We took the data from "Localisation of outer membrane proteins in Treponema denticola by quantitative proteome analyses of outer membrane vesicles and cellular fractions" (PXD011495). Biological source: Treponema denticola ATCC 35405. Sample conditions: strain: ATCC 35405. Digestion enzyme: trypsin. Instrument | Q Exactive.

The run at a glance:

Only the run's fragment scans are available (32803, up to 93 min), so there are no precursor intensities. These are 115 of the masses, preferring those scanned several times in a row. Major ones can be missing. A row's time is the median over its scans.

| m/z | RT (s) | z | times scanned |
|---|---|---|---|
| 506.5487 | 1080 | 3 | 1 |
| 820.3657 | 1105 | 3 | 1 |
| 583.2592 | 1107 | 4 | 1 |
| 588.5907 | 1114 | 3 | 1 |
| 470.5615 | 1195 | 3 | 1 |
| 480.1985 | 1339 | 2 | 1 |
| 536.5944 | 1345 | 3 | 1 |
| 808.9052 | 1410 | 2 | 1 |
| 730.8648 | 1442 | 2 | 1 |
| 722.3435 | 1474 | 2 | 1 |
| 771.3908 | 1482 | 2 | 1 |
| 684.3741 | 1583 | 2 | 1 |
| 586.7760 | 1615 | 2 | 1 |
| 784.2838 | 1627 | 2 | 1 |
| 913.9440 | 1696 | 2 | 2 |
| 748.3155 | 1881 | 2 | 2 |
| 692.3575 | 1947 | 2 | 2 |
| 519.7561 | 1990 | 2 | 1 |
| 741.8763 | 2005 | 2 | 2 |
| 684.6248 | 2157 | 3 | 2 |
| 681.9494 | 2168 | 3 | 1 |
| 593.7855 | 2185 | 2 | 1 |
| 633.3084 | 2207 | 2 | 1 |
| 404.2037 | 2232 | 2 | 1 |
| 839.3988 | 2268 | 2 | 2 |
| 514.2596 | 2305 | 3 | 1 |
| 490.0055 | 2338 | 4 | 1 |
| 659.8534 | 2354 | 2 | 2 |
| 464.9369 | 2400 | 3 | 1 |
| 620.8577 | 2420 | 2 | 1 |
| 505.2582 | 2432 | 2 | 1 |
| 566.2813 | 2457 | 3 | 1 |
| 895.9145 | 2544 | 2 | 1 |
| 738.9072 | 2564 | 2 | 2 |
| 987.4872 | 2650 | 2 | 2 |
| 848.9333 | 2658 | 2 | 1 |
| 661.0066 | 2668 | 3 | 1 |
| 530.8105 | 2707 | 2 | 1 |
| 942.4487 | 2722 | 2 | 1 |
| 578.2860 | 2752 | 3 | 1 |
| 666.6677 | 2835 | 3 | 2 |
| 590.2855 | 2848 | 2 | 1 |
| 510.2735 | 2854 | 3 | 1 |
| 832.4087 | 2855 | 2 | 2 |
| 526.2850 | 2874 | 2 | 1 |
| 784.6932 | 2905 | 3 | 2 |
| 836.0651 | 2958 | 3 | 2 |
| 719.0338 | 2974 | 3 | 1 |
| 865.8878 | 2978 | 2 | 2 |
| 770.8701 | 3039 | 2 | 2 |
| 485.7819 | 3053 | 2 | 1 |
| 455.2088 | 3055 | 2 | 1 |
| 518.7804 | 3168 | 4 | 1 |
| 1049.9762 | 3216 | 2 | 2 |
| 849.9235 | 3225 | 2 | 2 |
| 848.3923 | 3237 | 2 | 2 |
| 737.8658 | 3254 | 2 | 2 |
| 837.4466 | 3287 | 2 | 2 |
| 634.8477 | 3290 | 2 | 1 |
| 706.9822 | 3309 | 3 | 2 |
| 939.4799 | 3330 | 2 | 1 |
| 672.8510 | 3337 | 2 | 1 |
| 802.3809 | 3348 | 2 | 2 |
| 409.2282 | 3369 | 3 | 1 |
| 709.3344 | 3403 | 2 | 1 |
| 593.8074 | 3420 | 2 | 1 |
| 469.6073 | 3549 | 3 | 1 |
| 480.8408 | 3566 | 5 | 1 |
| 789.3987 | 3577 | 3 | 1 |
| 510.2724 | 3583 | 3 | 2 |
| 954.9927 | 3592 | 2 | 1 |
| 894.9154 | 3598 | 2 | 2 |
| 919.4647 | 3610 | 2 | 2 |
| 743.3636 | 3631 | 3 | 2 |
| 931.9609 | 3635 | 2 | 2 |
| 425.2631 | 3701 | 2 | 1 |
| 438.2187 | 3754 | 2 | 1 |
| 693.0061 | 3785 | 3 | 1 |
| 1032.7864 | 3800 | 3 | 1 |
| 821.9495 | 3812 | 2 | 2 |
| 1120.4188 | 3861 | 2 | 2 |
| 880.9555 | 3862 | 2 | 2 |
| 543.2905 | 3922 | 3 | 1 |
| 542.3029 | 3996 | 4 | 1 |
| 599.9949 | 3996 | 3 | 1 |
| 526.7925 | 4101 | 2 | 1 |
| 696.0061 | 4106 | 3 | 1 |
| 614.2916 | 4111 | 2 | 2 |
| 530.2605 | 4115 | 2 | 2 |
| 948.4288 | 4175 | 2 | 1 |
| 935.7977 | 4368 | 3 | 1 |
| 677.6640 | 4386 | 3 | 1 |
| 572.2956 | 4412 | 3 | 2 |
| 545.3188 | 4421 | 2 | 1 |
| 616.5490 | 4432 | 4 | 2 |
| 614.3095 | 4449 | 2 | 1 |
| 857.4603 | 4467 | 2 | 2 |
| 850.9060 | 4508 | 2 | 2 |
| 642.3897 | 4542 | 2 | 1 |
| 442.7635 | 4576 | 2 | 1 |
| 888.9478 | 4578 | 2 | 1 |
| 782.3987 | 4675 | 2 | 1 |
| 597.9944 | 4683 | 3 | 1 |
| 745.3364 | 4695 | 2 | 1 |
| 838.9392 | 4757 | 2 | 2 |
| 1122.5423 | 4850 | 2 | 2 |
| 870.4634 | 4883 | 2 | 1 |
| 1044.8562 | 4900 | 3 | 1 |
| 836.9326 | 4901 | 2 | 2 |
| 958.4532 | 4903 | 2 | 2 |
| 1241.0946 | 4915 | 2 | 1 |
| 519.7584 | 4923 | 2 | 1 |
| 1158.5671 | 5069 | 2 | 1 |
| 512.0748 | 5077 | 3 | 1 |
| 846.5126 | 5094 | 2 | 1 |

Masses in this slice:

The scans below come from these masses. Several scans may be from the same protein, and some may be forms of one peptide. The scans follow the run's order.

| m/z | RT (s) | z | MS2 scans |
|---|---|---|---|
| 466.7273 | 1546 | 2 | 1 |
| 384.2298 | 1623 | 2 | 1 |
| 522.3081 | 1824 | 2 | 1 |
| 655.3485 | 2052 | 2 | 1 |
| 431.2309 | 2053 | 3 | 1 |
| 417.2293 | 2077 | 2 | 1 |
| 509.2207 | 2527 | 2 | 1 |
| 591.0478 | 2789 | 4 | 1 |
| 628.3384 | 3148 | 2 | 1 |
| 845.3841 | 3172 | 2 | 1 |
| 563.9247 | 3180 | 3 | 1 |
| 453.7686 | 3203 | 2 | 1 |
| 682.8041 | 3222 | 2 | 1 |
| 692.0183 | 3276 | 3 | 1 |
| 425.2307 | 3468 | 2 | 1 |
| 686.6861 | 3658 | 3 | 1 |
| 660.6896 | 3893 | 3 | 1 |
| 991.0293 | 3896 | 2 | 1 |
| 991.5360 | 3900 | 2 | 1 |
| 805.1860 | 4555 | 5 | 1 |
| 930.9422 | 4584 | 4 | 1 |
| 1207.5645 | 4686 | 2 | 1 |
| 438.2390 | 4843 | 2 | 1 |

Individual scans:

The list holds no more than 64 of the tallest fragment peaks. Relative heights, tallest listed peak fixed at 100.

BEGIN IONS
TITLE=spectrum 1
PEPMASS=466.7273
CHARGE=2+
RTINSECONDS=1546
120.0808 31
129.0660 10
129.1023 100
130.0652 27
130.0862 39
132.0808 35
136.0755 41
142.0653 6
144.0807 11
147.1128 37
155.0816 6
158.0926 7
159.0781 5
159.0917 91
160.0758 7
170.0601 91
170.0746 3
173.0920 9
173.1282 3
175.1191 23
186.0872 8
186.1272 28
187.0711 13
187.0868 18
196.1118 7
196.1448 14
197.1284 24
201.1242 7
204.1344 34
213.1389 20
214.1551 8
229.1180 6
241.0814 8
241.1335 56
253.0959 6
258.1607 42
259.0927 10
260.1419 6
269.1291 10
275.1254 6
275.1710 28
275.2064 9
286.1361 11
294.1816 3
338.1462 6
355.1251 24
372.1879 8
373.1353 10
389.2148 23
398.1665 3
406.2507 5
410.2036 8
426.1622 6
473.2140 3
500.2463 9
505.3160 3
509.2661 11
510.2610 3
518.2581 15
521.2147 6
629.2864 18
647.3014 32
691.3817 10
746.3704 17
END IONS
Likeliest peptide: WVEENAGK [99%]
Peak assignments: {"y1-H2O": 129.10, "y1-NH3": 130.09, "y1": 147.11, "immonium W": 159.09, "y2": 204.13, "a2": 258.16, "y3": 275.17, "internal EEN-H2O": 355.13, "y4-NH3": 372.19, "internal EEN": 373.14, "y4": 389.21, "y5-H2O": 500.25, "y5": 518.26, "y6-H2O": 629.29, "y6": 647.30, "y7": 746.37}

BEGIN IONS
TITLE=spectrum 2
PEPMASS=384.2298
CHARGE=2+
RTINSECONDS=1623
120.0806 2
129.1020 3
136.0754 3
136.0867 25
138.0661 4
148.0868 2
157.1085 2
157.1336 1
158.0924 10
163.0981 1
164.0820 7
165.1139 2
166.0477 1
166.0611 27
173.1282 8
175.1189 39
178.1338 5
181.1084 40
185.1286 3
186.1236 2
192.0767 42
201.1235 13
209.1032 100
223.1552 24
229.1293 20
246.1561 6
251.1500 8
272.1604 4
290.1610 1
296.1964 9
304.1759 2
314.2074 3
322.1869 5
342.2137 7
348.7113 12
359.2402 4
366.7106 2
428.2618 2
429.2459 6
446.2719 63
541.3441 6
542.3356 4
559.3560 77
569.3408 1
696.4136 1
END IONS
Likeliest peptide: AHISLAR [99%]
Peak assignments: {"y1-H2O": 157.11, "internal LA-CO": 157.13, "y1-NH3": 158.09, "internal IS-CO": 173.13, "y1": 175.12, "a2": 181.11, "internal LA": 185.13, "internal IS": 201.12, "b2": 209.10, "internal HI-CO": 223.16, "y2-NH3": 229.13, "y2": 246.16, "internal HI": 251.15, "internal SLA": 272.16, "internal ISL-H2O": 296.20, "b3-H2O": 304.18, "internal ISL": 314.21, "b3": 322.19, "y3-NH3": 342.21, "y6^2+": 348.71, "y3": 359.24, "y4-H2O": 428.26, "y4-NH3": 429.25, "y4": 446.27, "y5-H2O": 541.34, "y5": 559.36, "y6": 696.41}

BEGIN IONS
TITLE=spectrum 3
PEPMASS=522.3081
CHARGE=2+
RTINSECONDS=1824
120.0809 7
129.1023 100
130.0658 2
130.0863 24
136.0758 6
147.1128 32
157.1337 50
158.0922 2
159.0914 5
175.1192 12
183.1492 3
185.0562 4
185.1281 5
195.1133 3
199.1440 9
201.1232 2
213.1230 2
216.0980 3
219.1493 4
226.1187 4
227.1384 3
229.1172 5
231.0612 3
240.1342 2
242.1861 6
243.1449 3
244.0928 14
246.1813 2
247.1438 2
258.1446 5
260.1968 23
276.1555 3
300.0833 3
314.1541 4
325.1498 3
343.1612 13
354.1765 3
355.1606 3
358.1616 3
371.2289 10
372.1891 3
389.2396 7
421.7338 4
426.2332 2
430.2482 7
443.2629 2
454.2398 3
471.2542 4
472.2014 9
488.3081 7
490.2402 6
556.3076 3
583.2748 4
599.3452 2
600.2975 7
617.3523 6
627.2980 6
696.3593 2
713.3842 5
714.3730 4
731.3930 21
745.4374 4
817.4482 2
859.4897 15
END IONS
Likeliest peptide: AIKNEVELK [99%]
Peak assignments: {"y1-H2O": 129.10, "y1-NH3": 130.09, "y1": 147.11, "a2": 157.13, "b2": 185.13, "internal EV-CO": 201.12, "internal NE-CO": 216.10, "internal EV": 229.12, "y2-H2O": 242.19, "internal KN": 243.14, "internal NE": 244.09, "y2": 260.20, "internal NEV-H2O": 325.15, "internal NEV": 343.16, "internal KNE-H2O": 354.18, "internal EVE": 358.16, "y3-H2O": 371.23, "internal KNE": 372.19, "y3": 389.24, "y7-NH3^2+": 421.73, "y7^2+": 430.25, "internal KNEV": 471.25, "internal NEVE": 472.20, "y4": 488.31, "b5": 556.31, "y5-H2O": 599.35, "y5": 617.35, "y6-H2O": 713.38, "y6-NH3": 714.37, "y6": 731.39, "y7": 859.49}

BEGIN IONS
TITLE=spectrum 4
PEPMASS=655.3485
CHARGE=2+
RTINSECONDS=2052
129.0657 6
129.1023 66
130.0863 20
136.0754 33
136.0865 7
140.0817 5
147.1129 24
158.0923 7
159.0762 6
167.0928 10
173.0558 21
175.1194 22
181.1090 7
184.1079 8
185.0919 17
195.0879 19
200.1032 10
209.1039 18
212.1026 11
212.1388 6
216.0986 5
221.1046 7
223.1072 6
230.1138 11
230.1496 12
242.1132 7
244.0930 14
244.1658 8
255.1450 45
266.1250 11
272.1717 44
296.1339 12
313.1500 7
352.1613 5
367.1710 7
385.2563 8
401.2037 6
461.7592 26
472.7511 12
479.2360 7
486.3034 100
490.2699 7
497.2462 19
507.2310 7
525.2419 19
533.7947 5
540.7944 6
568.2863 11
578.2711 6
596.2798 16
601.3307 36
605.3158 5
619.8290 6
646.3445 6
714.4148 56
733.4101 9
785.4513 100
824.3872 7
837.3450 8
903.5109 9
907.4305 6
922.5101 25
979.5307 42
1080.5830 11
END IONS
Likeliest peptide: AGTTGHAIDTIPR [99%]
Peak assignments: {"b2": 129.07, "y1-NH3": 158.09, "internal GT": 159.08, "internal GH-CO": 167.09, "y1": 175.12, "internal HA-CO": 181.11, "internal GH": 195.09, "internal HA": 209.10, "b3-H2O": 212.10, "b3": 230.11, "y2-NH3": 255.15, "internal GHA": 266.13, "y2": 272.17, "internal TGH": 296.13, "b4-H2O": 313.15, "internal TGHA": 367.17, "y3": 385.26, "internal AIDT": 401.20, "y8^2+": 461.76, "y4": 486.30, "y9^2+": 490.27, "a6": 497.25, "b6-H2O": 507.23, "b6": 525.24, "y10^2+": 540.79, "b12^2+": 568.29, "b7-H2O": 578.27, "b7": 596.28, "y5": 601.33, "y12^2+": 619.83, "precursor-H2O^2+": 646.34, "y6": 714.41, "y7": 785.45, "b9": 824.39, "b10-H2O": 907.43, "y8": 922.51, "y9": 979.53, "y10": 1080.58}

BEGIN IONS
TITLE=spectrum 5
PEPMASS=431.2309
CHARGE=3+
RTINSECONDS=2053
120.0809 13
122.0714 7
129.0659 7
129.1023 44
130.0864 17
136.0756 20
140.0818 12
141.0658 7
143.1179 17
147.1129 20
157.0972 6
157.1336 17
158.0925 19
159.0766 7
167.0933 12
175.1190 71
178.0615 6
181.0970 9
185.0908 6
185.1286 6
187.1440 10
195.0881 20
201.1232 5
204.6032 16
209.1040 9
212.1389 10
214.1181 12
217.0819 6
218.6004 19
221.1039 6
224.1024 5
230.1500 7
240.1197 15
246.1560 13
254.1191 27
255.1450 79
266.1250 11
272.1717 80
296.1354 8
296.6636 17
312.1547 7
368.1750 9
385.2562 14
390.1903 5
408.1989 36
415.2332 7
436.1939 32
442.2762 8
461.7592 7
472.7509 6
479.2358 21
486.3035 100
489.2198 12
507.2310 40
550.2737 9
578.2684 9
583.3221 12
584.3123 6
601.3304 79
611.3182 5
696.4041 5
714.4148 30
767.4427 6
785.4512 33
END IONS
Likeliest peptide: AGTT(-18.01)GHAIDTIPR [45%] / AGT(-18.01)TGHAIDTIPR [45%]
Peak assignments (top candidate): {"b2": 129.07, "internal T(-18.01)G": 141.07, "internal TT(-18.01)-CO": 157.10, "internal AI-CO": 157.13, "y1-NH3": 158.09, "internal GT": 159.08, "internal GH-CO": 167.09, "y1": 175.12, "internal TT(-18.01)": 185.09, "internal AI": 185.13, "internal GH": 195.09, "internal HA": 209.10, "internal DT": 217.08, "b6^2+": 254.12, "y2-NH3": 255.15, "internal GHA": 266.13, "y2": 272.17, "y3": 385.26, "y8^2+": 461.76, "a6": 479.24, "y4": 486.30, "b6-H2O": 489.22, "b6": 507.23, "a7": 550.27, "b7": 578.27, "y5-H2O": 583.32, "y5": 601.33, "y6-H2O": 696.40, "y6": 714.41, "y7-H2O": 767.44, "y7": 785.45}

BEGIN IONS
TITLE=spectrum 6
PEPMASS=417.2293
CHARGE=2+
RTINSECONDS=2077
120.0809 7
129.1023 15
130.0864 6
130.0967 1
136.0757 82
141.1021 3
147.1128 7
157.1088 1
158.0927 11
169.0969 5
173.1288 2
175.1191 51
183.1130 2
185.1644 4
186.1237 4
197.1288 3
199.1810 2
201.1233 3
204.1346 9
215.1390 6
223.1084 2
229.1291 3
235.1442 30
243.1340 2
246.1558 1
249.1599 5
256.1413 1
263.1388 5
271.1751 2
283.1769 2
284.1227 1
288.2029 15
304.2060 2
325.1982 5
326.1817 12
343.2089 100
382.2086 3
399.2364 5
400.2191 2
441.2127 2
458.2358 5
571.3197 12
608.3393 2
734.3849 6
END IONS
Likeliest peptide: VYIDPAR [99%]
Peak assignments: {"immonium Y": 136.08, "internal PA-CO": 141.10, "y1-H2O": 157.11, "y1-NH3": 158.09, "internal PA": 169.10, "y1": 175.12, "y2-NH3": 229.13, "a2": 235.14, "y2": 246.16, "b2": 263.14, "internal DPA": 284.12, "y3-H2O": 325.20, "y3-NH3": 326.18, "y3": 343.21, "y4-NH3": 441.21, "y4": 458.24, "y5": 571.32, "y6": 734.38}

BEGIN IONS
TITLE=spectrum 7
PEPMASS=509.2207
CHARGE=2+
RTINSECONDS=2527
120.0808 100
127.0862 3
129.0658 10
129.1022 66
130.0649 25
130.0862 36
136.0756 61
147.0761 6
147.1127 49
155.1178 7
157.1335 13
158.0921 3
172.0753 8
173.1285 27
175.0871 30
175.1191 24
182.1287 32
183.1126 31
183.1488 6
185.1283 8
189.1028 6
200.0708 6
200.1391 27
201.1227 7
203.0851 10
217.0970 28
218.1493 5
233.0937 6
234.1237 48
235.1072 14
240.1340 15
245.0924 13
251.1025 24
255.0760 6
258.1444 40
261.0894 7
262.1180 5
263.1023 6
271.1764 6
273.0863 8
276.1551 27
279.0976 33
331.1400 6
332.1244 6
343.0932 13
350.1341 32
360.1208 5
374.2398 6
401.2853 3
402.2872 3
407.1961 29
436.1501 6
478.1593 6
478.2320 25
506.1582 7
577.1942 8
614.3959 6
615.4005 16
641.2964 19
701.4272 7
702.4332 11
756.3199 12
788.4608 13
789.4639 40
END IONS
Likeliest peptide: NFDYAMEK [99%]
Peak assignments: {"immonium F": 120.08, "y1-H2O": 129.10, "y1-NH3": 130.09, "immonium Y": 136.08, "y1": 147.11, "internal AM": 203.09, "internal ME-CO": 233.09, "a2": 234.12, "internal YA": 235.11, "b2-NH3": 245.09, "internal DY-CO": 251.10, "y2-H2O": 258.14, "internal ME": 261.09, "b2": 262.12, "internal FD": 263.10, "y2": 276.16, "internal DY": 279.10, "internal AME": 332.12, "internal DYA": 350.13, "b3-NH3": 360.12, "y3": 407.20, "y4": 478.23, "y5": 641.30, "y6": 756.32}

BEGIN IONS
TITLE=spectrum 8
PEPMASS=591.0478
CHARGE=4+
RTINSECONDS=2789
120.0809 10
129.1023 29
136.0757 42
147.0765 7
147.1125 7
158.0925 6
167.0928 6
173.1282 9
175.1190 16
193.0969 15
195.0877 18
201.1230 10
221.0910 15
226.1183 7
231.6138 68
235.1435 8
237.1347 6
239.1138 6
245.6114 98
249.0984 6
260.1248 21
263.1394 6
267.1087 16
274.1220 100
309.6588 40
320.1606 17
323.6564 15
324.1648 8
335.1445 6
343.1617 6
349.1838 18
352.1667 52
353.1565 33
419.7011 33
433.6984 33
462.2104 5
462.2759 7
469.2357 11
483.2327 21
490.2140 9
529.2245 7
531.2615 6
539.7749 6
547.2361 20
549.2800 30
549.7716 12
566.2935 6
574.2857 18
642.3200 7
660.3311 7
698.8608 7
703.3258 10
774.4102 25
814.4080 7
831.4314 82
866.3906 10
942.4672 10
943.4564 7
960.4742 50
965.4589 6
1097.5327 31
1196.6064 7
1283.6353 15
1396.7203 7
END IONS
Likeliest peptide: HGTGHGVGYVLSVHEGPQSISSR [99%]
Peak assignments: {"immonium Y": 136.08, "y1-NH3": 158.09, "a2": 167.09, "internal LS-CO": 173.13, "y1": 175.12, "internal GY-CO": 193.10, "b2": 195.09, "internal LS": 201.12, "internal GY": 221.09, "internal PQ": 226.12, "internal YV-CO": 235.14, "internal VH": 237.13, "internal HE-CO": 239.11, "b5^2+": 245.61, "internal HE-H2O": 249.10, "internal YV": 263.14, "internal HE": 267.11, "b6^2+": 274.12, "internal VGY": 320.16, "b7^2+": 323.66, "internal SVH": 324.16, "b4-H2O": 335.14, "b8-H2O^2+": 343.16, "y3": 349.18, "b8^2+": 352.17, "b4": 353.16, "b9^2+": 433.70, "b10^2+": 483.23, "b5": 490.21, "b6-H2O": 529.22, "b11^2+": 539.77, "b6": 547.24, "b12-H2O^2+": 574.29, "y12^2+": 642.32, "y6-NH3": 660.33, "y13^2+": 698.86, "b8": 703.33, "y7": 774.41, "y8-NH3": 814.41, "y8": 831.43, "b9": 866.39, "y9-H2O": 942.47, "y9-NH3": 943.46, "y9": 960.47, "b10": 965.46, "y10": 1097.53, "y11": 1196.61, "y12": 1283.64, "y13": 1396.72}

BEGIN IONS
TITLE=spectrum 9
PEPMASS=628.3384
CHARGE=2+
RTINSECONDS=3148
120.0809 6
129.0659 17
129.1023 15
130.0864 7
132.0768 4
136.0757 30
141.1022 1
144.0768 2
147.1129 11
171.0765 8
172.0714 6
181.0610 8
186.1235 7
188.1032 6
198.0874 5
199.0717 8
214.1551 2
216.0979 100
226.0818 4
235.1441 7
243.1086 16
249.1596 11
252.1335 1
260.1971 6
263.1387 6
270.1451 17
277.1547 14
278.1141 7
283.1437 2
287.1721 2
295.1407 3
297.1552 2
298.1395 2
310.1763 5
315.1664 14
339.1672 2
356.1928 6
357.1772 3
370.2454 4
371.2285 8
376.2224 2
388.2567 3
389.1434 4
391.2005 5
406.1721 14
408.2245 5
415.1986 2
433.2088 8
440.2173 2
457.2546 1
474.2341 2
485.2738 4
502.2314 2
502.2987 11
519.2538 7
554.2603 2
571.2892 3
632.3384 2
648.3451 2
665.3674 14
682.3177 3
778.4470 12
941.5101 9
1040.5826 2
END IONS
Likeliest peptide: TNVYLYNQIK [99%]
Peak assignments: {"y1-H2O": 129.10, "y1-NH3": 130.09, "immonium Y": 136.08, "y1": 147.11, "a2": 188.10, "b2-H2O": 198.09, "b2-NH3": 199.07, "b2": 216.10, "internal VY-CO": 235.14, "internal NQ": 243.11, "internal YL-CO": 249.16, "y2": 260.20, "internal VY": 263.14, "internal YL": 277.15, "internal YN": 278.11, "a3": 287.17, "b3-H2O": 297.16, "b3-NH3": 298.14, "b3": 315.17, "internal NQI": 356.19, "y3-H2O": 370.25, "y3-NH3": 371.23, "internal VYL": 376.22, "y3": 388.26, "internal LYN": 391.20, "internal YNQ": 406.17, "internal YLY": 440.22, "y4-NH3": 485.27, "y4": 502.30, "internal LYNQ": 519.25, "internal YLYN": 554.26, "y5": 665.37, "y6": 778.45, "y7": 941.51, "y8": 1040.58}

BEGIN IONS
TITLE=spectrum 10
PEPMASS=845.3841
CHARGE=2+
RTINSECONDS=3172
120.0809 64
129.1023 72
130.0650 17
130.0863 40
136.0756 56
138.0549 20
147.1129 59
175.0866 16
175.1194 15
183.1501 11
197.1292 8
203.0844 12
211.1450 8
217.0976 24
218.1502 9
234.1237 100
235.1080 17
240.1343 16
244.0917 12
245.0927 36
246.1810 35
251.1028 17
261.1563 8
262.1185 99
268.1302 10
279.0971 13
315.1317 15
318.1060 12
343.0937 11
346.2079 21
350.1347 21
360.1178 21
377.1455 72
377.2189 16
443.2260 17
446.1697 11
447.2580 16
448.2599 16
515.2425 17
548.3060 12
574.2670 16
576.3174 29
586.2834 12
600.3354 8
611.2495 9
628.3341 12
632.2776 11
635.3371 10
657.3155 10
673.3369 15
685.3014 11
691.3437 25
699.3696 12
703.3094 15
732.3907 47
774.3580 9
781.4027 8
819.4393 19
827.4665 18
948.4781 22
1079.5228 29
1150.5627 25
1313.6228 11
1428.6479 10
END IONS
Against scan 7, this peptide measures about 672.33 Da heavier. Recurring here: scan 7's b2 and y1. Shifted by that mass: scan 7's y2 to 948.48 (y9 here), y3 to 1079.52 (y10 here), y4 to 1150.56 (y11 here), y5 to 1313.62 (y12 here), y6 to 1428.65 (y13 here).
Likeliest peptide: NFDYAMEKDGAAMVK [99%]
Peak assignments: {"immonium F": 120.08, "y1-H2O": 129.10, "y1-NH3": 130.09, "immonium Y": 136.08, "y1": 147.11, "internal AM": 203.08, "a2": 234.12, "internal YA": 235.11, "internal DGA": 244.09, "b2-NH3": 245.09, "y2": 246.18, "internal DY-CO": 251.10, "b2": 262.12, "internal DY": 279.10, "internal DGAA": 315.13, "internal DYA": 350.13, "b3-NH3": 360.12, "b3": 377.15, "y3": 377.22, "y4": 448.26, "y6": 576.32, "b5": 611.25, "y12^2+": 657.32, "y7-H2O": 673.34, "y7": 691.34, "y8": 819.44, "y9": 948.48, "y10": 1079.52, "y11": 1150.56, "y12": 1313.62, "y13": 1428.65}

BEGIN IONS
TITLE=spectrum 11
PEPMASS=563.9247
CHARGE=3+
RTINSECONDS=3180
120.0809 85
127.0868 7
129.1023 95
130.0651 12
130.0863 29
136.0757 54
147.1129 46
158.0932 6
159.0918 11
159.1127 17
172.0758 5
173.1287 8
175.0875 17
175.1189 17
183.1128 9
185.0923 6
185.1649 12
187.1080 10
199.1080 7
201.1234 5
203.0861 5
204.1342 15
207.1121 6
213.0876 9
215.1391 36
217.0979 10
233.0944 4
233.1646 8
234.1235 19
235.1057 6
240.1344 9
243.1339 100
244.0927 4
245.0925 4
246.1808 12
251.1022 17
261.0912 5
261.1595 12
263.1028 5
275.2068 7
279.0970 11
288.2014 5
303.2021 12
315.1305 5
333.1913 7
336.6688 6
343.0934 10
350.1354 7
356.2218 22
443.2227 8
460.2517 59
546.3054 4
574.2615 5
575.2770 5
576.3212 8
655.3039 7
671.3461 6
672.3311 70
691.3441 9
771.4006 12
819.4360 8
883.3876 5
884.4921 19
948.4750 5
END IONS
The same neutral mass as scan 10, in a different charge state and at about the same time. The peaks in common include scan 10's y1, y2, y6, y7, y8 and y9.
Likeliest peptide: NFDYAMEKDGAAMVK [90%]
Peak assignments: {"immonium F": 120.08, "y1-H2O": 129.10, "y1-NH3": 130.09, "immonium Y": 136.08, "y1": 147.11, "a2": 234.12, "internal DGA": 244.09, "b2-NH3": 245.09, "y2": 246.18, "internal DGAA": 315.13, "internal DYA": 350.14, "y6": 576.32, "y7": 691.34, "y8": 819.44, "y9": 948.48}

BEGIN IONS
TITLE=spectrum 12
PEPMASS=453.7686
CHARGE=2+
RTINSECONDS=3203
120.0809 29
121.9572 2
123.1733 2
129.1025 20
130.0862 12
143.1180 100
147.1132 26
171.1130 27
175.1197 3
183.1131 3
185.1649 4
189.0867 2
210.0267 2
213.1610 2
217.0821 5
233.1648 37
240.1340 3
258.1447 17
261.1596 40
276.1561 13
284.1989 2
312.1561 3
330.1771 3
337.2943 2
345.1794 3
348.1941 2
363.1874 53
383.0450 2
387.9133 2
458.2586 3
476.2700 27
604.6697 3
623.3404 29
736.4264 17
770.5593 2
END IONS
Likeliest peptide: AVIFISEK [99%]
Peak assignments: {"immonium F": 120.08, "y1-H2O": 129.10, "y1-NH3": 130.09, "a2": 143.12, "y1": 147.11, "b2": 171.11, "internal VI-CO": 185.16, "internal SE-CO": 189.09, "internal VI": 213.16, "internal SE": 217.08, "internal IF-CO": 233.16, "y2-H2O": 258.14, "internal IF": 261.16, "y2": 276.16, "b3": 284.20, "y3-H2O": 345.18, "internal FIS": 348.19, "y3": 363.19, "y4-H2O": 458.26, "y4": 476.27, "y5": 623.34, "y6": 736.43}

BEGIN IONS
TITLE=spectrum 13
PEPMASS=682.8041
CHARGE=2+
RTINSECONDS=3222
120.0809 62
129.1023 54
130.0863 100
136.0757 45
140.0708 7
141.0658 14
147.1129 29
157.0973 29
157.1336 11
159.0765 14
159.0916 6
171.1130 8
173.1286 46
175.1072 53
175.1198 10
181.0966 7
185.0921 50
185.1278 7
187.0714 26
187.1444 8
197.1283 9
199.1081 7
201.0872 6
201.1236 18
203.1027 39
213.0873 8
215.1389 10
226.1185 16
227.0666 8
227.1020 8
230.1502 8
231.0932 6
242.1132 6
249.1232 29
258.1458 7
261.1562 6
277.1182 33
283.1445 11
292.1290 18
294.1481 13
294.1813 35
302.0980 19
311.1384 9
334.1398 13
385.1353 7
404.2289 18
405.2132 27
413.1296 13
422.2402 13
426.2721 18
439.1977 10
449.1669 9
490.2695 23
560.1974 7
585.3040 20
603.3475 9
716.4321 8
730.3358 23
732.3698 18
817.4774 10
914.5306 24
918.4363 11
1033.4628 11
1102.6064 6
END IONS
Likeliest peptide: TTEDGEFYQFK [99%]
Peak assignments: {"immonium F": 120.08, "y1-H2O": 129.10, "y1-NH3": 130.09, "immonium Y": 136.08, "y1": 147.11, "internal GE-CO": 159.08, "a2": 175.11, "b2-H2O": 185.09, "internal GE": 187.07, "b2": 203.10, "internal EF-CO": 249.12, "internal EF": 277.12, "internal FY-CO": 283.14, "internal YQ": 292.13, "y2": 294.18, "internal EDG": 302.10, "internal FY": 311.14, "internal GEF": 334.14, "y3-H2O": 404.23, "y3-NH3": 405.21, "y3": 422.24, "internal FYQ": 439.20, "internal DGEF": 449.17, "y4": 585.30, "y5": 732.37, "y7": 918.44, "y8": 1033.46}

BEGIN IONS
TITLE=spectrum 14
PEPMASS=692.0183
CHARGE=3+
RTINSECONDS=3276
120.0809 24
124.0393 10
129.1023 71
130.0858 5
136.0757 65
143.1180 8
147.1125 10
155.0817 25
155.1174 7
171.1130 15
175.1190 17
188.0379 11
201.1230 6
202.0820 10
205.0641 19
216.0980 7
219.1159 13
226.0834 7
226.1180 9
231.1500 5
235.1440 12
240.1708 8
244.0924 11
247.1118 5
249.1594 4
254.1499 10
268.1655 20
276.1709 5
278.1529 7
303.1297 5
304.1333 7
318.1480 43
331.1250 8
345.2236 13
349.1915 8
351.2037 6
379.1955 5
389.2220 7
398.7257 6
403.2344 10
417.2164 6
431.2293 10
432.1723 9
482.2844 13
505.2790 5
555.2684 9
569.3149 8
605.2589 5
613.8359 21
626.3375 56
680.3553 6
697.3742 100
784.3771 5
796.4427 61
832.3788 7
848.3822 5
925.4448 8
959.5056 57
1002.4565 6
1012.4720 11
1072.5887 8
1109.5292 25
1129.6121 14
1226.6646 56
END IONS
Likeliest peptide: LGM(+15.99)VTSNEPGLYVAGSHGIR [99%]
Peak assignments: {"immonium Y": 136.08, "a2": 143.12, "internal PG": 155.08, "b2": 171.11, "y1": 175.12, "internal VT": 201.12, "internal SN": 202.08, "internal GM(+15.99)": 205.06, "internal AGS": 216.10, "internal M(+15.99)V-CO": 219.12, "internal NE-H2O": 226.08, "internal NE": 244.09, "internal M(+15.99)V": 247.11, "b3-CH4SO": 254.15, "internal PGL": 268.17, "internal TSN": 303.13, "internal GM(+15.99)V": 304.13, "b3": 318.15, "internal SNE": 331.13, "y3": 345.22, "y7^2+": 349.19, "a4": 389.22, "y8^2+": 398.73, "b4": 417.22, "internal PGLY": 431.23, "internal TSNE": 432.17, "y4": 482.28, "y5": 569.31, "y12^2+": 613.84, "y6": 626.34, "y7": 697.37, "y8": 796.44, "b8": 848.38, "y9": 959.51, "b10": 1002.46, "y10": 1072.59, "y11": 1129.61, "y12": 1226.66}
Likely interfering peptide: KFPSGTFDQVMK, charge 2, m/z 692.85; its peaks: y1 147.11, b2 276.17, y2 278.15, y4 505.28, y8 925.44, y9 1012.47, y10 1109.53

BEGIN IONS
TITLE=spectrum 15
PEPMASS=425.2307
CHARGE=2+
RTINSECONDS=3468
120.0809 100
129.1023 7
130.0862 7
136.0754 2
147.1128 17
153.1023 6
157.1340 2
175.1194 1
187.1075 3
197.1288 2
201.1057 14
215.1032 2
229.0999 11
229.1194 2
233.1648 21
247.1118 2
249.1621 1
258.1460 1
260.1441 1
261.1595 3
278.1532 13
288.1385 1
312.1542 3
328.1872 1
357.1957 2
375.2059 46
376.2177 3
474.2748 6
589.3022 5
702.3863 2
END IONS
Likeliest peptide: FLDVPMK [99%]
Peak assignments: {"immonium F": 120.08, "y1-H2O": 129.10, "y1-NH3": 130.09, "y1": 147.11, "internal DV-CO": 187.11, "internal VP": 197.13, "internal PM-CO": 201.11, "internal DV": 215.10, "internal PM": 229.10, "internal LD": 229.12, "a2": 233.16, "y2-H2O": 260.14, "b2": 261.16, "y2": 278.15, "internal DVP": 312.15, "internal LDV": 328.19, "y3-H2O": 357.20, "y3": 375.21, "y4": 474.27, "y5": 589.30, "y6": 702.39}

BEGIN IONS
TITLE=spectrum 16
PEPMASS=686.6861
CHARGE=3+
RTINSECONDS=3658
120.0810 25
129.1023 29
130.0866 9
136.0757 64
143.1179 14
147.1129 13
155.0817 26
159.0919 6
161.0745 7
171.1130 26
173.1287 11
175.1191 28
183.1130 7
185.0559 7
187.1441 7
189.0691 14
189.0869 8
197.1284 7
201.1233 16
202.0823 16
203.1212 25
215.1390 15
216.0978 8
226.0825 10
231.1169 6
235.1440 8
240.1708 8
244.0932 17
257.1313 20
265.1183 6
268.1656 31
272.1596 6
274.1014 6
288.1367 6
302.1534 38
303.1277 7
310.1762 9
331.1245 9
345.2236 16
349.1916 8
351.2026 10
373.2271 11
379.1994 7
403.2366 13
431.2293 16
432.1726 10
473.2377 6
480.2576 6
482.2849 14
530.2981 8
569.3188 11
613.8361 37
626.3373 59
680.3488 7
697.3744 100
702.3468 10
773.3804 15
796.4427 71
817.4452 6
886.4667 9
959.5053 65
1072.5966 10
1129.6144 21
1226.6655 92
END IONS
Against scan 14, this peptide measures about 16.00 Da lighter. Recurring here: that scan's y7, y7^2+, y8, y9, y10, y11, y12 and y12^2+. Moved by the same mass: scan 14's b3 to 302.15.
Likeliest peptide: LGMVTSNEPGLYVAGSHGIR [99%]
Peak assignments: {"immonium Y": 136.08, "a2": 143.12, "internal PG": 155.08, "internal GM-CO": 161.07, "b2": 171.11, "internal VT-CO": 173.13, "y1": 175.12, "internal VT-H2O": 183.11, "internal GM": 189.07, "internal TS": 189.09, "internal VT": 201.12, "internal SN": 202.08, "internal MV-CO": 203.12, "internal AGS": 216.10, "internal NE-H2O": 226.08, "internal MV": 231.12, "internal NE": 244.09, "internal PGL": 268.17, "internal GMV": 288.14, "b3": 302.15, "internal TSN": 303.13, "internal SNE": 331.12, "y3": 345.22, "y7^2+": 349.19, "internal PGLY": 431.23, "internal TSNE": 432.17, "y9^2+": 480.26, "y4": 482.28, "internal PGLYV": 530.30, "y5": 569.32, "y12^2+": 613.84, "y6": 626.34, "y7-NH3": 680.35, "y7": 697.37, "y8": 796.44, "y9": 959.51, "y10": 1072.60, "y11": 1129.61, "y12": 1226.67}

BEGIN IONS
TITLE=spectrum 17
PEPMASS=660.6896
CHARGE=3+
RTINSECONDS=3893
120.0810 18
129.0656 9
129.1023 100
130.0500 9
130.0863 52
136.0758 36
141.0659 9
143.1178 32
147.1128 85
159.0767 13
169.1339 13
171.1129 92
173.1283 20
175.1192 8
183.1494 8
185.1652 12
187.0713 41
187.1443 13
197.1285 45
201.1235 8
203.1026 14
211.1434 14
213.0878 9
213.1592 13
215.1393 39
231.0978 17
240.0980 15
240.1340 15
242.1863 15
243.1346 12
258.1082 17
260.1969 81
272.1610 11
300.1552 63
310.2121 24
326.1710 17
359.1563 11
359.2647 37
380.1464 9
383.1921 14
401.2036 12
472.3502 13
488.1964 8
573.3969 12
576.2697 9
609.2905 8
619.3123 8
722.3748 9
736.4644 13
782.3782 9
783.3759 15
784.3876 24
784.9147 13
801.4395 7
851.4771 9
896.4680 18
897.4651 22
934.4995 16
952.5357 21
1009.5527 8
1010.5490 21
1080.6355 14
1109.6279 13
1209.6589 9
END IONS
Likeliest peptide: LGELTEQEKTDYTLVLK [98%]
Peak assignments: {"y1-H2O": 129.10, "y1-NH3": 130.09, "immonium Y": 136.08, "a2": 143.12, "y1": 147.11, "internal GE-CO": 159.08, "b2": 171.11, "internal LV-CO": 185.17, "internal GE": 187.07, "internal LT-CO": 187.14, "internal LT-H2O": 197.13, "internal TE-CO": 203.10, "internal TE-H2O": 213.09, "internal LV": 213.16, "internal LT": 215.14, "internal TE": 231.10, "internal EQ-H2O": 240.10, "y2-H2O": 242.19, "internal EL": 243.13, "internal EQ": 258.11, "y2": 260.20, "a3": 272.16, "b3": 300.16, "internal TEQ": 359.16, "y3": 359.26, "internal TDY": 380.15, "internal GELT": 401.20, "y4": 472.35, "internal TEQE": 488.20, "y5": 573.40, "y6": 736.46, "y15-H2O^2+": 896.47, "y8": 952.54, "y9": 1080.64}

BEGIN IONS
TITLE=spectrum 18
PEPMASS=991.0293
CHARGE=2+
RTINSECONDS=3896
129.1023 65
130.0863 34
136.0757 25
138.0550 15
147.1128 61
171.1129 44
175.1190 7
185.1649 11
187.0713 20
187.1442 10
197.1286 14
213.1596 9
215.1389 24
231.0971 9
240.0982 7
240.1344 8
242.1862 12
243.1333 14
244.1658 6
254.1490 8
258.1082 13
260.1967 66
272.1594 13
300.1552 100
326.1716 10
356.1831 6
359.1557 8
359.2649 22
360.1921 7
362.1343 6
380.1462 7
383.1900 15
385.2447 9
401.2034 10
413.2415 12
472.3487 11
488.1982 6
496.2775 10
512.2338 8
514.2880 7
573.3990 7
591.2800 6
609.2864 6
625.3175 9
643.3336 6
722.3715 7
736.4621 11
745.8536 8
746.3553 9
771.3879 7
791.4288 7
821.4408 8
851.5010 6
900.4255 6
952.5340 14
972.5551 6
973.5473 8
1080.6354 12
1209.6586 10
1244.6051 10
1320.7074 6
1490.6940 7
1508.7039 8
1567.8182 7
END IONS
Likeliest peptide: LGELTEQEKTDYTLVLK at M+1 [99%]
Peak assignments: {"y1-H2O": 129.10, "y1-NH3": 130.09, "immonium Y": 136.08, "y1": 147.11, "b2": 171.11, "internal LV-CO": 185.16, "internal GE": 187.07, "internal LT-CO": 187.14, "internal LT-H2O": 197.13, "internal LV": 213.16, "internal LT": 215.14, "internal TE": 231.10, "internal EQ-H2O": 240.10, "y2-H2O": 242.19, "internal EL": 243.13, "internal EQ": 258.11, "y2": 260.20, "a3": 272.16, "b3": 300.16, "internal TEQ": 359.16, "y3": 359.26, "internal TDY-H2O": 362.13, "internal TDY": 380.15, "a4": 385.24, "internal GELT": 401.20, "b4": 413.24, "y4": 472.35, "internal TEQE": 488.20, "b5-H2O": 496.28, "b5": 514.29, "y5": 573.40, "b6-H2O": 625.32, "b6": 643.33, "y6": 736.46, "b13-H2O^2+": 745.85, "b13-NH3^2+": 746.36, "b7": 771.39, "b8": 900.43, "y8": 952.53, "y9": 1080.64, "y10": 1209.66, "b11": 1244.61, "y11-NH3": 1320.71, "b13-H2O": 1490.69, "b13": 1508.70, "y13": 1567.82}

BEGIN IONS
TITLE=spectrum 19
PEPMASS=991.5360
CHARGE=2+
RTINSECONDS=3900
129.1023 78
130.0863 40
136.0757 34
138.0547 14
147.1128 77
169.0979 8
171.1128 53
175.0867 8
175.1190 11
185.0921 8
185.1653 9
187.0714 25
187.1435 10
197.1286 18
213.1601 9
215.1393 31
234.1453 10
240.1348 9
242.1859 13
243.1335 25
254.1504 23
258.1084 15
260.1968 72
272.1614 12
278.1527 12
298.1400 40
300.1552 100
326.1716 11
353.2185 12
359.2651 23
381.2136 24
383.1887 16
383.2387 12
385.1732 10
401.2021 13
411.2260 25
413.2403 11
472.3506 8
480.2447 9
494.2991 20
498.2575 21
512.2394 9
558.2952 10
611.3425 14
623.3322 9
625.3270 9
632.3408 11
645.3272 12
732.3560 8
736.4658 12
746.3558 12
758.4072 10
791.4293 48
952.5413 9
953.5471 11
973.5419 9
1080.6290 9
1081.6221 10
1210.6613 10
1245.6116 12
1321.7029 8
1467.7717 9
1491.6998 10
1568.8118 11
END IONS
Likeliest peptide: LGELTEQEKTDYTLVLK at M+2 [75%] / LGELTEQ(+0.98)EKTDYTLVLK at M+1 [25%]
Peak assignments (top candidate): {"y1-H2O": 129.10, "y1-NH3": 130.09, "immonium Y": 136.08, "y1": 147.11, "b2": 171.11, "y2-H2O": 242.19, "y2": 260.20, "a3": 272.16, "b3": 300.16, "y3": 359.27, "internal GELT": 401.20, "b4": 413.24, "y4": 472.35, "y6": 736.47, "y8": 952.54, "y8 isotope": 953.55, "y9": 1080.63}

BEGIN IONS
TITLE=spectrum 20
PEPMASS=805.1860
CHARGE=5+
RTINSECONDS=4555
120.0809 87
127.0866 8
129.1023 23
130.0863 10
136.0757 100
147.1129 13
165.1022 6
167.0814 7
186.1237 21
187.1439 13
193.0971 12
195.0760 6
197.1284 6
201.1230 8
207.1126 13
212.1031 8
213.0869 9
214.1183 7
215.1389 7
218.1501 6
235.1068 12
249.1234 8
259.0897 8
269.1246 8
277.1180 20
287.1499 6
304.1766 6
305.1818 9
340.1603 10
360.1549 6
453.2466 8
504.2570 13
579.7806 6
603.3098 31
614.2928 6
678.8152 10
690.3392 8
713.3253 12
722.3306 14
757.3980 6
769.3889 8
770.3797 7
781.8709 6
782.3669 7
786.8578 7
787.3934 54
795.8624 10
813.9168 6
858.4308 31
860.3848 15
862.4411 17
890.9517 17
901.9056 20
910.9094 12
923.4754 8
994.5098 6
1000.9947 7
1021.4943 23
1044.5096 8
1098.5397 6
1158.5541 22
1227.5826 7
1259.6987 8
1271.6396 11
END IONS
Likeliest peptide: FRAEGKDFFEESFETISGYGPNGAIIHYAPSPSNSAK at M+1 [99%]
Peak assignments: {"immonium F": 120.08, "y1-H2O": 129.10, "y1-NH3": 130.09, "immonium Y": 136.08, "y1": 147.11, "internal GK": 186.12, "internal TI-CO": 187.14, "internal TI-H2O": 197.13, "y2-NH3": 201.12, "internal SF-CO": 207.11, "internal PN": 212.10, "internal TI": 215.14, "y2": 218.15, "internal SF": 235.11, "internal FE-CO": 249.12, "internal GPN": 269.12, "internal FE": 277.12, "b2-NH3": 287.15, "b2": 304.18, "y3": 305.18, "internal PNGA": 340.16, "internal PNGAI": 453.25, "b4": 504.26, "y11^2+": 579.78, "y6": 603.31, "b10^2+": 614.29, "b11^2+": 678.82, "y7": 690.34, "b12-H2O^2+": 713.33, "b12^2+": 722.33, "y8-H2O": 769.39, "b13-H2O^2+": 786.86, "y8": 787.39, "b13^2+": 795.86, "y16^2+": 813.92, "y9": 858.43, "b14^2+": 860.38, "y17^2+": 862.44, "y18^2+": 890.95, "b15-H2O^2+": 901.91, "b15^2+": 910.91, "y20^2+": 1000.99, "y10": 1021.49, "y21^2+": 1044.51, "b9": 1098.54, "y11": 1158.55, "b10": 1227.58, "y12": 1271.64}

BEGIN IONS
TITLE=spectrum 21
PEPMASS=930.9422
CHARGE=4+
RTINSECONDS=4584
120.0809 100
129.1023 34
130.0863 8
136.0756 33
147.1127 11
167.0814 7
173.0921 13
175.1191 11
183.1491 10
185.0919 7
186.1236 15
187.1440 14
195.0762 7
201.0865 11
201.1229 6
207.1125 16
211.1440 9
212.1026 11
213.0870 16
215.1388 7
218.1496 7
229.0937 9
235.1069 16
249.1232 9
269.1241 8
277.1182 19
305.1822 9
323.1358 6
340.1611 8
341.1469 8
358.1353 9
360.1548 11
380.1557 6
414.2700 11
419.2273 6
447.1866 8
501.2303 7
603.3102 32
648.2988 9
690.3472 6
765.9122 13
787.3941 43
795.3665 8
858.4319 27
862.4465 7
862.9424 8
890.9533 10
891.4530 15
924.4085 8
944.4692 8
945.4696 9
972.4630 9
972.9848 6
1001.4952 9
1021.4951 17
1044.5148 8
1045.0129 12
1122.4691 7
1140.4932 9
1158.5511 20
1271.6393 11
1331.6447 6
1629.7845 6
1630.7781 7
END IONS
Likeliest peptide: AEGKDFFEESFETISGYGPNGAIIHYAPSPSNSAK at M+3 [80%] / AEGKDFFEESFETISGYGPN(+0.98)GAIIHYAPSPSNSAK at M+2 [15%]
Peak assignments (top candidate): {"immonium F": 120.08, "y1-H2O": 129.10, "y1-NH3": 130.09, "immonium Y": 136.08, "y1": 147.11, "a2": 173.09, "b4-NH3^2+": 185.09, "internal GK": 186.12, "internal TI-CO": 187.14, "b2": 201.09, "y2-NH3": 201.12, "internal SF-CO": 207.11, "internal PN": 212.10, "internal TI": 215.14, "y2": 218.15, "internal SF": 235.11, "internal FE-CO": 249.12, "internal GPN": 269.12, "internal FE": 277.12, "y3": 305.18, "internal PNGA": 340.16, "y4": 419.23, "b5": 501.23, "y6": 603.31, "b6": 648.30, "y7": 690.35, "y8": 787.39, "b7": 795.37, "y9": 858.43, "y17^2+": 862.45, "y17^2+ isotope": 862.94, "y18^2+": 890.95, "y18^2+ isotope": 891.45, "b8": 924.41, "y10": 1021.50, "y21^2+": 1044.51, "y21^2+ isotope": 1045.01, "b10-H2O": 1122.47, "b10": 1140.49, "y11": 1158.55, "y12": 1271.64}

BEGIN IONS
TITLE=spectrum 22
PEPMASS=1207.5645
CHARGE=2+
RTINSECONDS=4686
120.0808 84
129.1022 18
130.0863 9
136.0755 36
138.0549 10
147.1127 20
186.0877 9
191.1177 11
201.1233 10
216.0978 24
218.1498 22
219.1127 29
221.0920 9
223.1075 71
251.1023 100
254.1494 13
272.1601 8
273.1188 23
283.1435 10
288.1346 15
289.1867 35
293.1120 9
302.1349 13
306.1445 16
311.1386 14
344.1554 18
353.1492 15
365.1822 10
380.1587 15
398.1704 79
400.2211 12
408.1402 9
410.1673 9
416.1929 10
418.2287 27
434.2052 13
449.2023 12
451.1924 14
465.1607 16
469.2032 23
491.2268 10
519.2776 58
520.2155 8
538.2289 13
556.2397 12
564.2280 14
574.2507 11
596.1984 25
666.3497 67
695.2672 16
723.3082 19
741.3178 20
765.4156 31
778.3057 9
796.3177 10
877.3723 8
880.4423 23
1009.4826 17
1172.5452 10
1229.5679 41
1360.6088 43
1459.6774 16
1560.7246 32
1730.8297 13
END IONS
Likeliest peptide: SYFASQGITVMGYEDVFTEAAK [99%]
Peak assignments: {"immonium F": 120.08, "y1-H2O": 129.10, "y1-NH3": 130.09, "immonium Y": 136.08, "y1": 147.11, "internal QG": 186.09, "internal FA-CO": 191.12, "y2-NH3": 201.12, "internal SQ": 216.10, "y2": 218.15, "internal FA": 219.11, "internal GY": 221.09, "a2": 223.11, "b2": 251.10, "y3-NH3": 272.16, "internal SQG": 273.12, "internal YF-CO": 283.14, "internal FAS-H2O": 288.13, "y3": 289.19, "internal YE": 293.11, "internal TEA": 302.13, "internal FAS": 306.14, "internal YF": 311.14, "internal ASQG": 344.16, "b3-H2O": 380.16, "b3": 398.17, "y4-H2O": 400.22, "internal YED": 408.14, "y4": 418.23, "internal FASQ": 434.21, "internal FTEA": 449.20, "b4-H2O": 451.19, "internal GYED": 465.16, "b4": 469.20, "y5": 519.28, "b5-H2O": 538.23, "b5": 556.24, "y6": 666.35, "b7-H2O": 723.31, "b7": 741.32, "y7": 765.42, "y8": 880.44, "y9": 1009.48, "y10": 1172.55, "y11": 1229.57, "y12": 1360.61, "y13": 1459.68, "y14": 1560.72, "y16": 1730.83}

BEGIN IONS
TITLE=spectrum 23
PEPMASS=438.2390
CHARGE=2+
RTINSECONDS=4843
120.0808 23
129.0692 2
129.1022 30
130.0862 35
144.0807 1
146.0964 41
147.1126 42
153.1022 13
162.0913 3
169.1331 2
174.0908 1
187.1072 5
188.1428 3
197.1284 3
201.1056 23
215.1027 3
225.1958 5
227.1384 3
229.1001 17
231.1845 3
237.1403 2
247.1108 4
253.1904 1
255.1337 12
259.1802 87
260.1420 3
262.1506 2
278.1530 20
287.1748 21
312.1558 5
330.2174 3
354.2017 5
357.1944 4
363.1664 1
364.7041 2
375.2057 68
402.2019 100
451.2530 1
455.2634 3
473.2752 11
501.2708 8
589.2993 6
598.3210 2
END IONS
Against scan 15, this peptide measures about 26.02 Da heavier. Shared peaks include that scan's y1, y2, y3 and y5. Shifted by that mass: scan 15's b2 to 287.17.
Likeliest peptide: (+26.02)-FLDVPMK [90%]
Peak assignments: {"immonium F": 120.08, "y1-H2O": 129.10, "y1-NH3": 130.09, "a1": 146.10, "y1": 147.11, "internal VP-CO": 169.13, "b1": 174.09, "internal DV-CO": 187.11, "internal VP": 197.13, "internal PM-CO": 201.11, "internal DV": 215.10, "internal PM": 229.10, "a2": 259.18, "y2-H2O": 260.14, "y2": 278.15, "b2": 287.17, "internal DVP": 312.16, "y3-H2O": 357.19, "y3": 375.21, "b3": 402.20, "a4": 473.28, "b4": 501.27, "y5": 589.30, "b5": 598.32}

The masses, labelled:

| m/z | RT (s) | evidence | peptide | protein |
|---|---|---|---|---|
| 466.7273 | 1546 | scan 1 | WVEENAGK | Peptidase, M24 family protein (Q73MM6) |
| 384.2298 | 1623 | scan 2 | AHISLAR | Peptidase, M24 family protein (Q73MM6) |
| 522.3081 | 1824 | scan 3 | AIKNEVELK | Peptidase, M24 family protein (Q73MM6) |
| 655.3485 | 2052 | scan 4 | AGTTGHAIDTIPR | Peptidase, M24 family protein (Q73MM6) |
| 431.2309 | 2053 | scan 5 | AGTT(-18.01)GHAIDTIPR (site uncertain) | Peptidase, M24 family protein (Q73MM6) |
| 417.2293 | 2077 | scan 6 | VYIDPAR | Peptidase, M24 family protein (Q73MM6) |
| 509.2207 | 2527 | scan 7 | NFDYAMEK | Peptidase, M24 family protein (Q73MM6) |
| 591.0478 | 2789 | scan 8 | HGTGHGVGYVLSVHEGPQSISSR | Peptidase, M24 family protein (Q73MM6) |
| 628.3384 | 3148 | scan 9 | TNVYLYNQIK | Peptidase, M24 family protein (Q73MM6) |
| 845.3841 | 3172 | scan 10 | NFDYAMEKDGAAMVK | Peptidase, M24 family protein (Q73MM6) |
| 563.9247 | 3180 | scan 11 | NFDYAMEKDGAAMVK | Peptidase, M24 family protein (Q73MM6) |
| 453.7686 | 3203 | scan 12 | AVIFISEK | Peptidase, M24 family protein (Q73MM6) |
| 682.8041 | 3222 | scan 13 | TTEDGEFYQFK | Peptidase, M24 family protein (Q73MM6) |
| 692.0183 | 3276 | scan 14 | LGM(+15.99)VTSNEPGLYVAGSHGIR | Peptidase, M24 family protein (Q73MM6) |
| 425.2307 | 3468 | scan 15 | FLDVPMK | Peptidase, M24 family protein (Q73MM6) |
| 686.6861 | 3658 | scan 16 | LGMVTSNEPGLYVAGSHGIR | Peptidase, M24 family protein (Q73MM6) |
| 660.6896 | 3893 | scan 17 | LGELTEQEKTDYTLVLK | Peptidase, M24 family protein (Q73MM6) |
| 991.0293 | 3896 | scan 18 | LGELTEQEKTDYTLVLK at M+1 | Peptidase, M24 family protein (Q73MM6) |
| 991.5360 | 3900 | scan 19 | LGELTEQEKTDYTLVLK at M+2 (uncertain) | Peptidase, M24 family protein (Q73MM6) |
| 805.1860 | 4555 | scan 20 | FRAEGKDFFEESFETISGYGPNGAIIHYAPSPSNSAK at M+1 | Peptidase, M24 family protein (Q73MM6) |
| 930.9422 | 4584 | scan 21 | AEGKDFFEESFETISGYGPNGAIIHYAPSPSNSAK at M+3 (uncertain) | Peptidase, M24 family protein (Q73MM6) |
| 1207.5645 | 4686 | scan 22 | SYFASQGITVMGYEDVFTEAAK | Peptidase, M24 family protein (Q73MM6) |
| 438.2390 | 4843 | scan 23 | (+26.02)-FLDVPMK | Peptidase, M24 family protein (Q73MM6) |

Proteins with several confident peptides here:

- Scans 1, 2, 3, 4, 5, 6, 7, 8, 9, 10, 11, 12, 13, 14, 15, 16, 17, 18, 19, 20, 21, 22 and 23: 17 peptides of Peptidase, M24 family protein (TDE_1482, Q73MM6). These scans cover residues 223-230, 238-259, 264-280, 295-318, 322-329, 343-379, 407-430, 435-447, 459-508 and 520-530 of its 585 residues.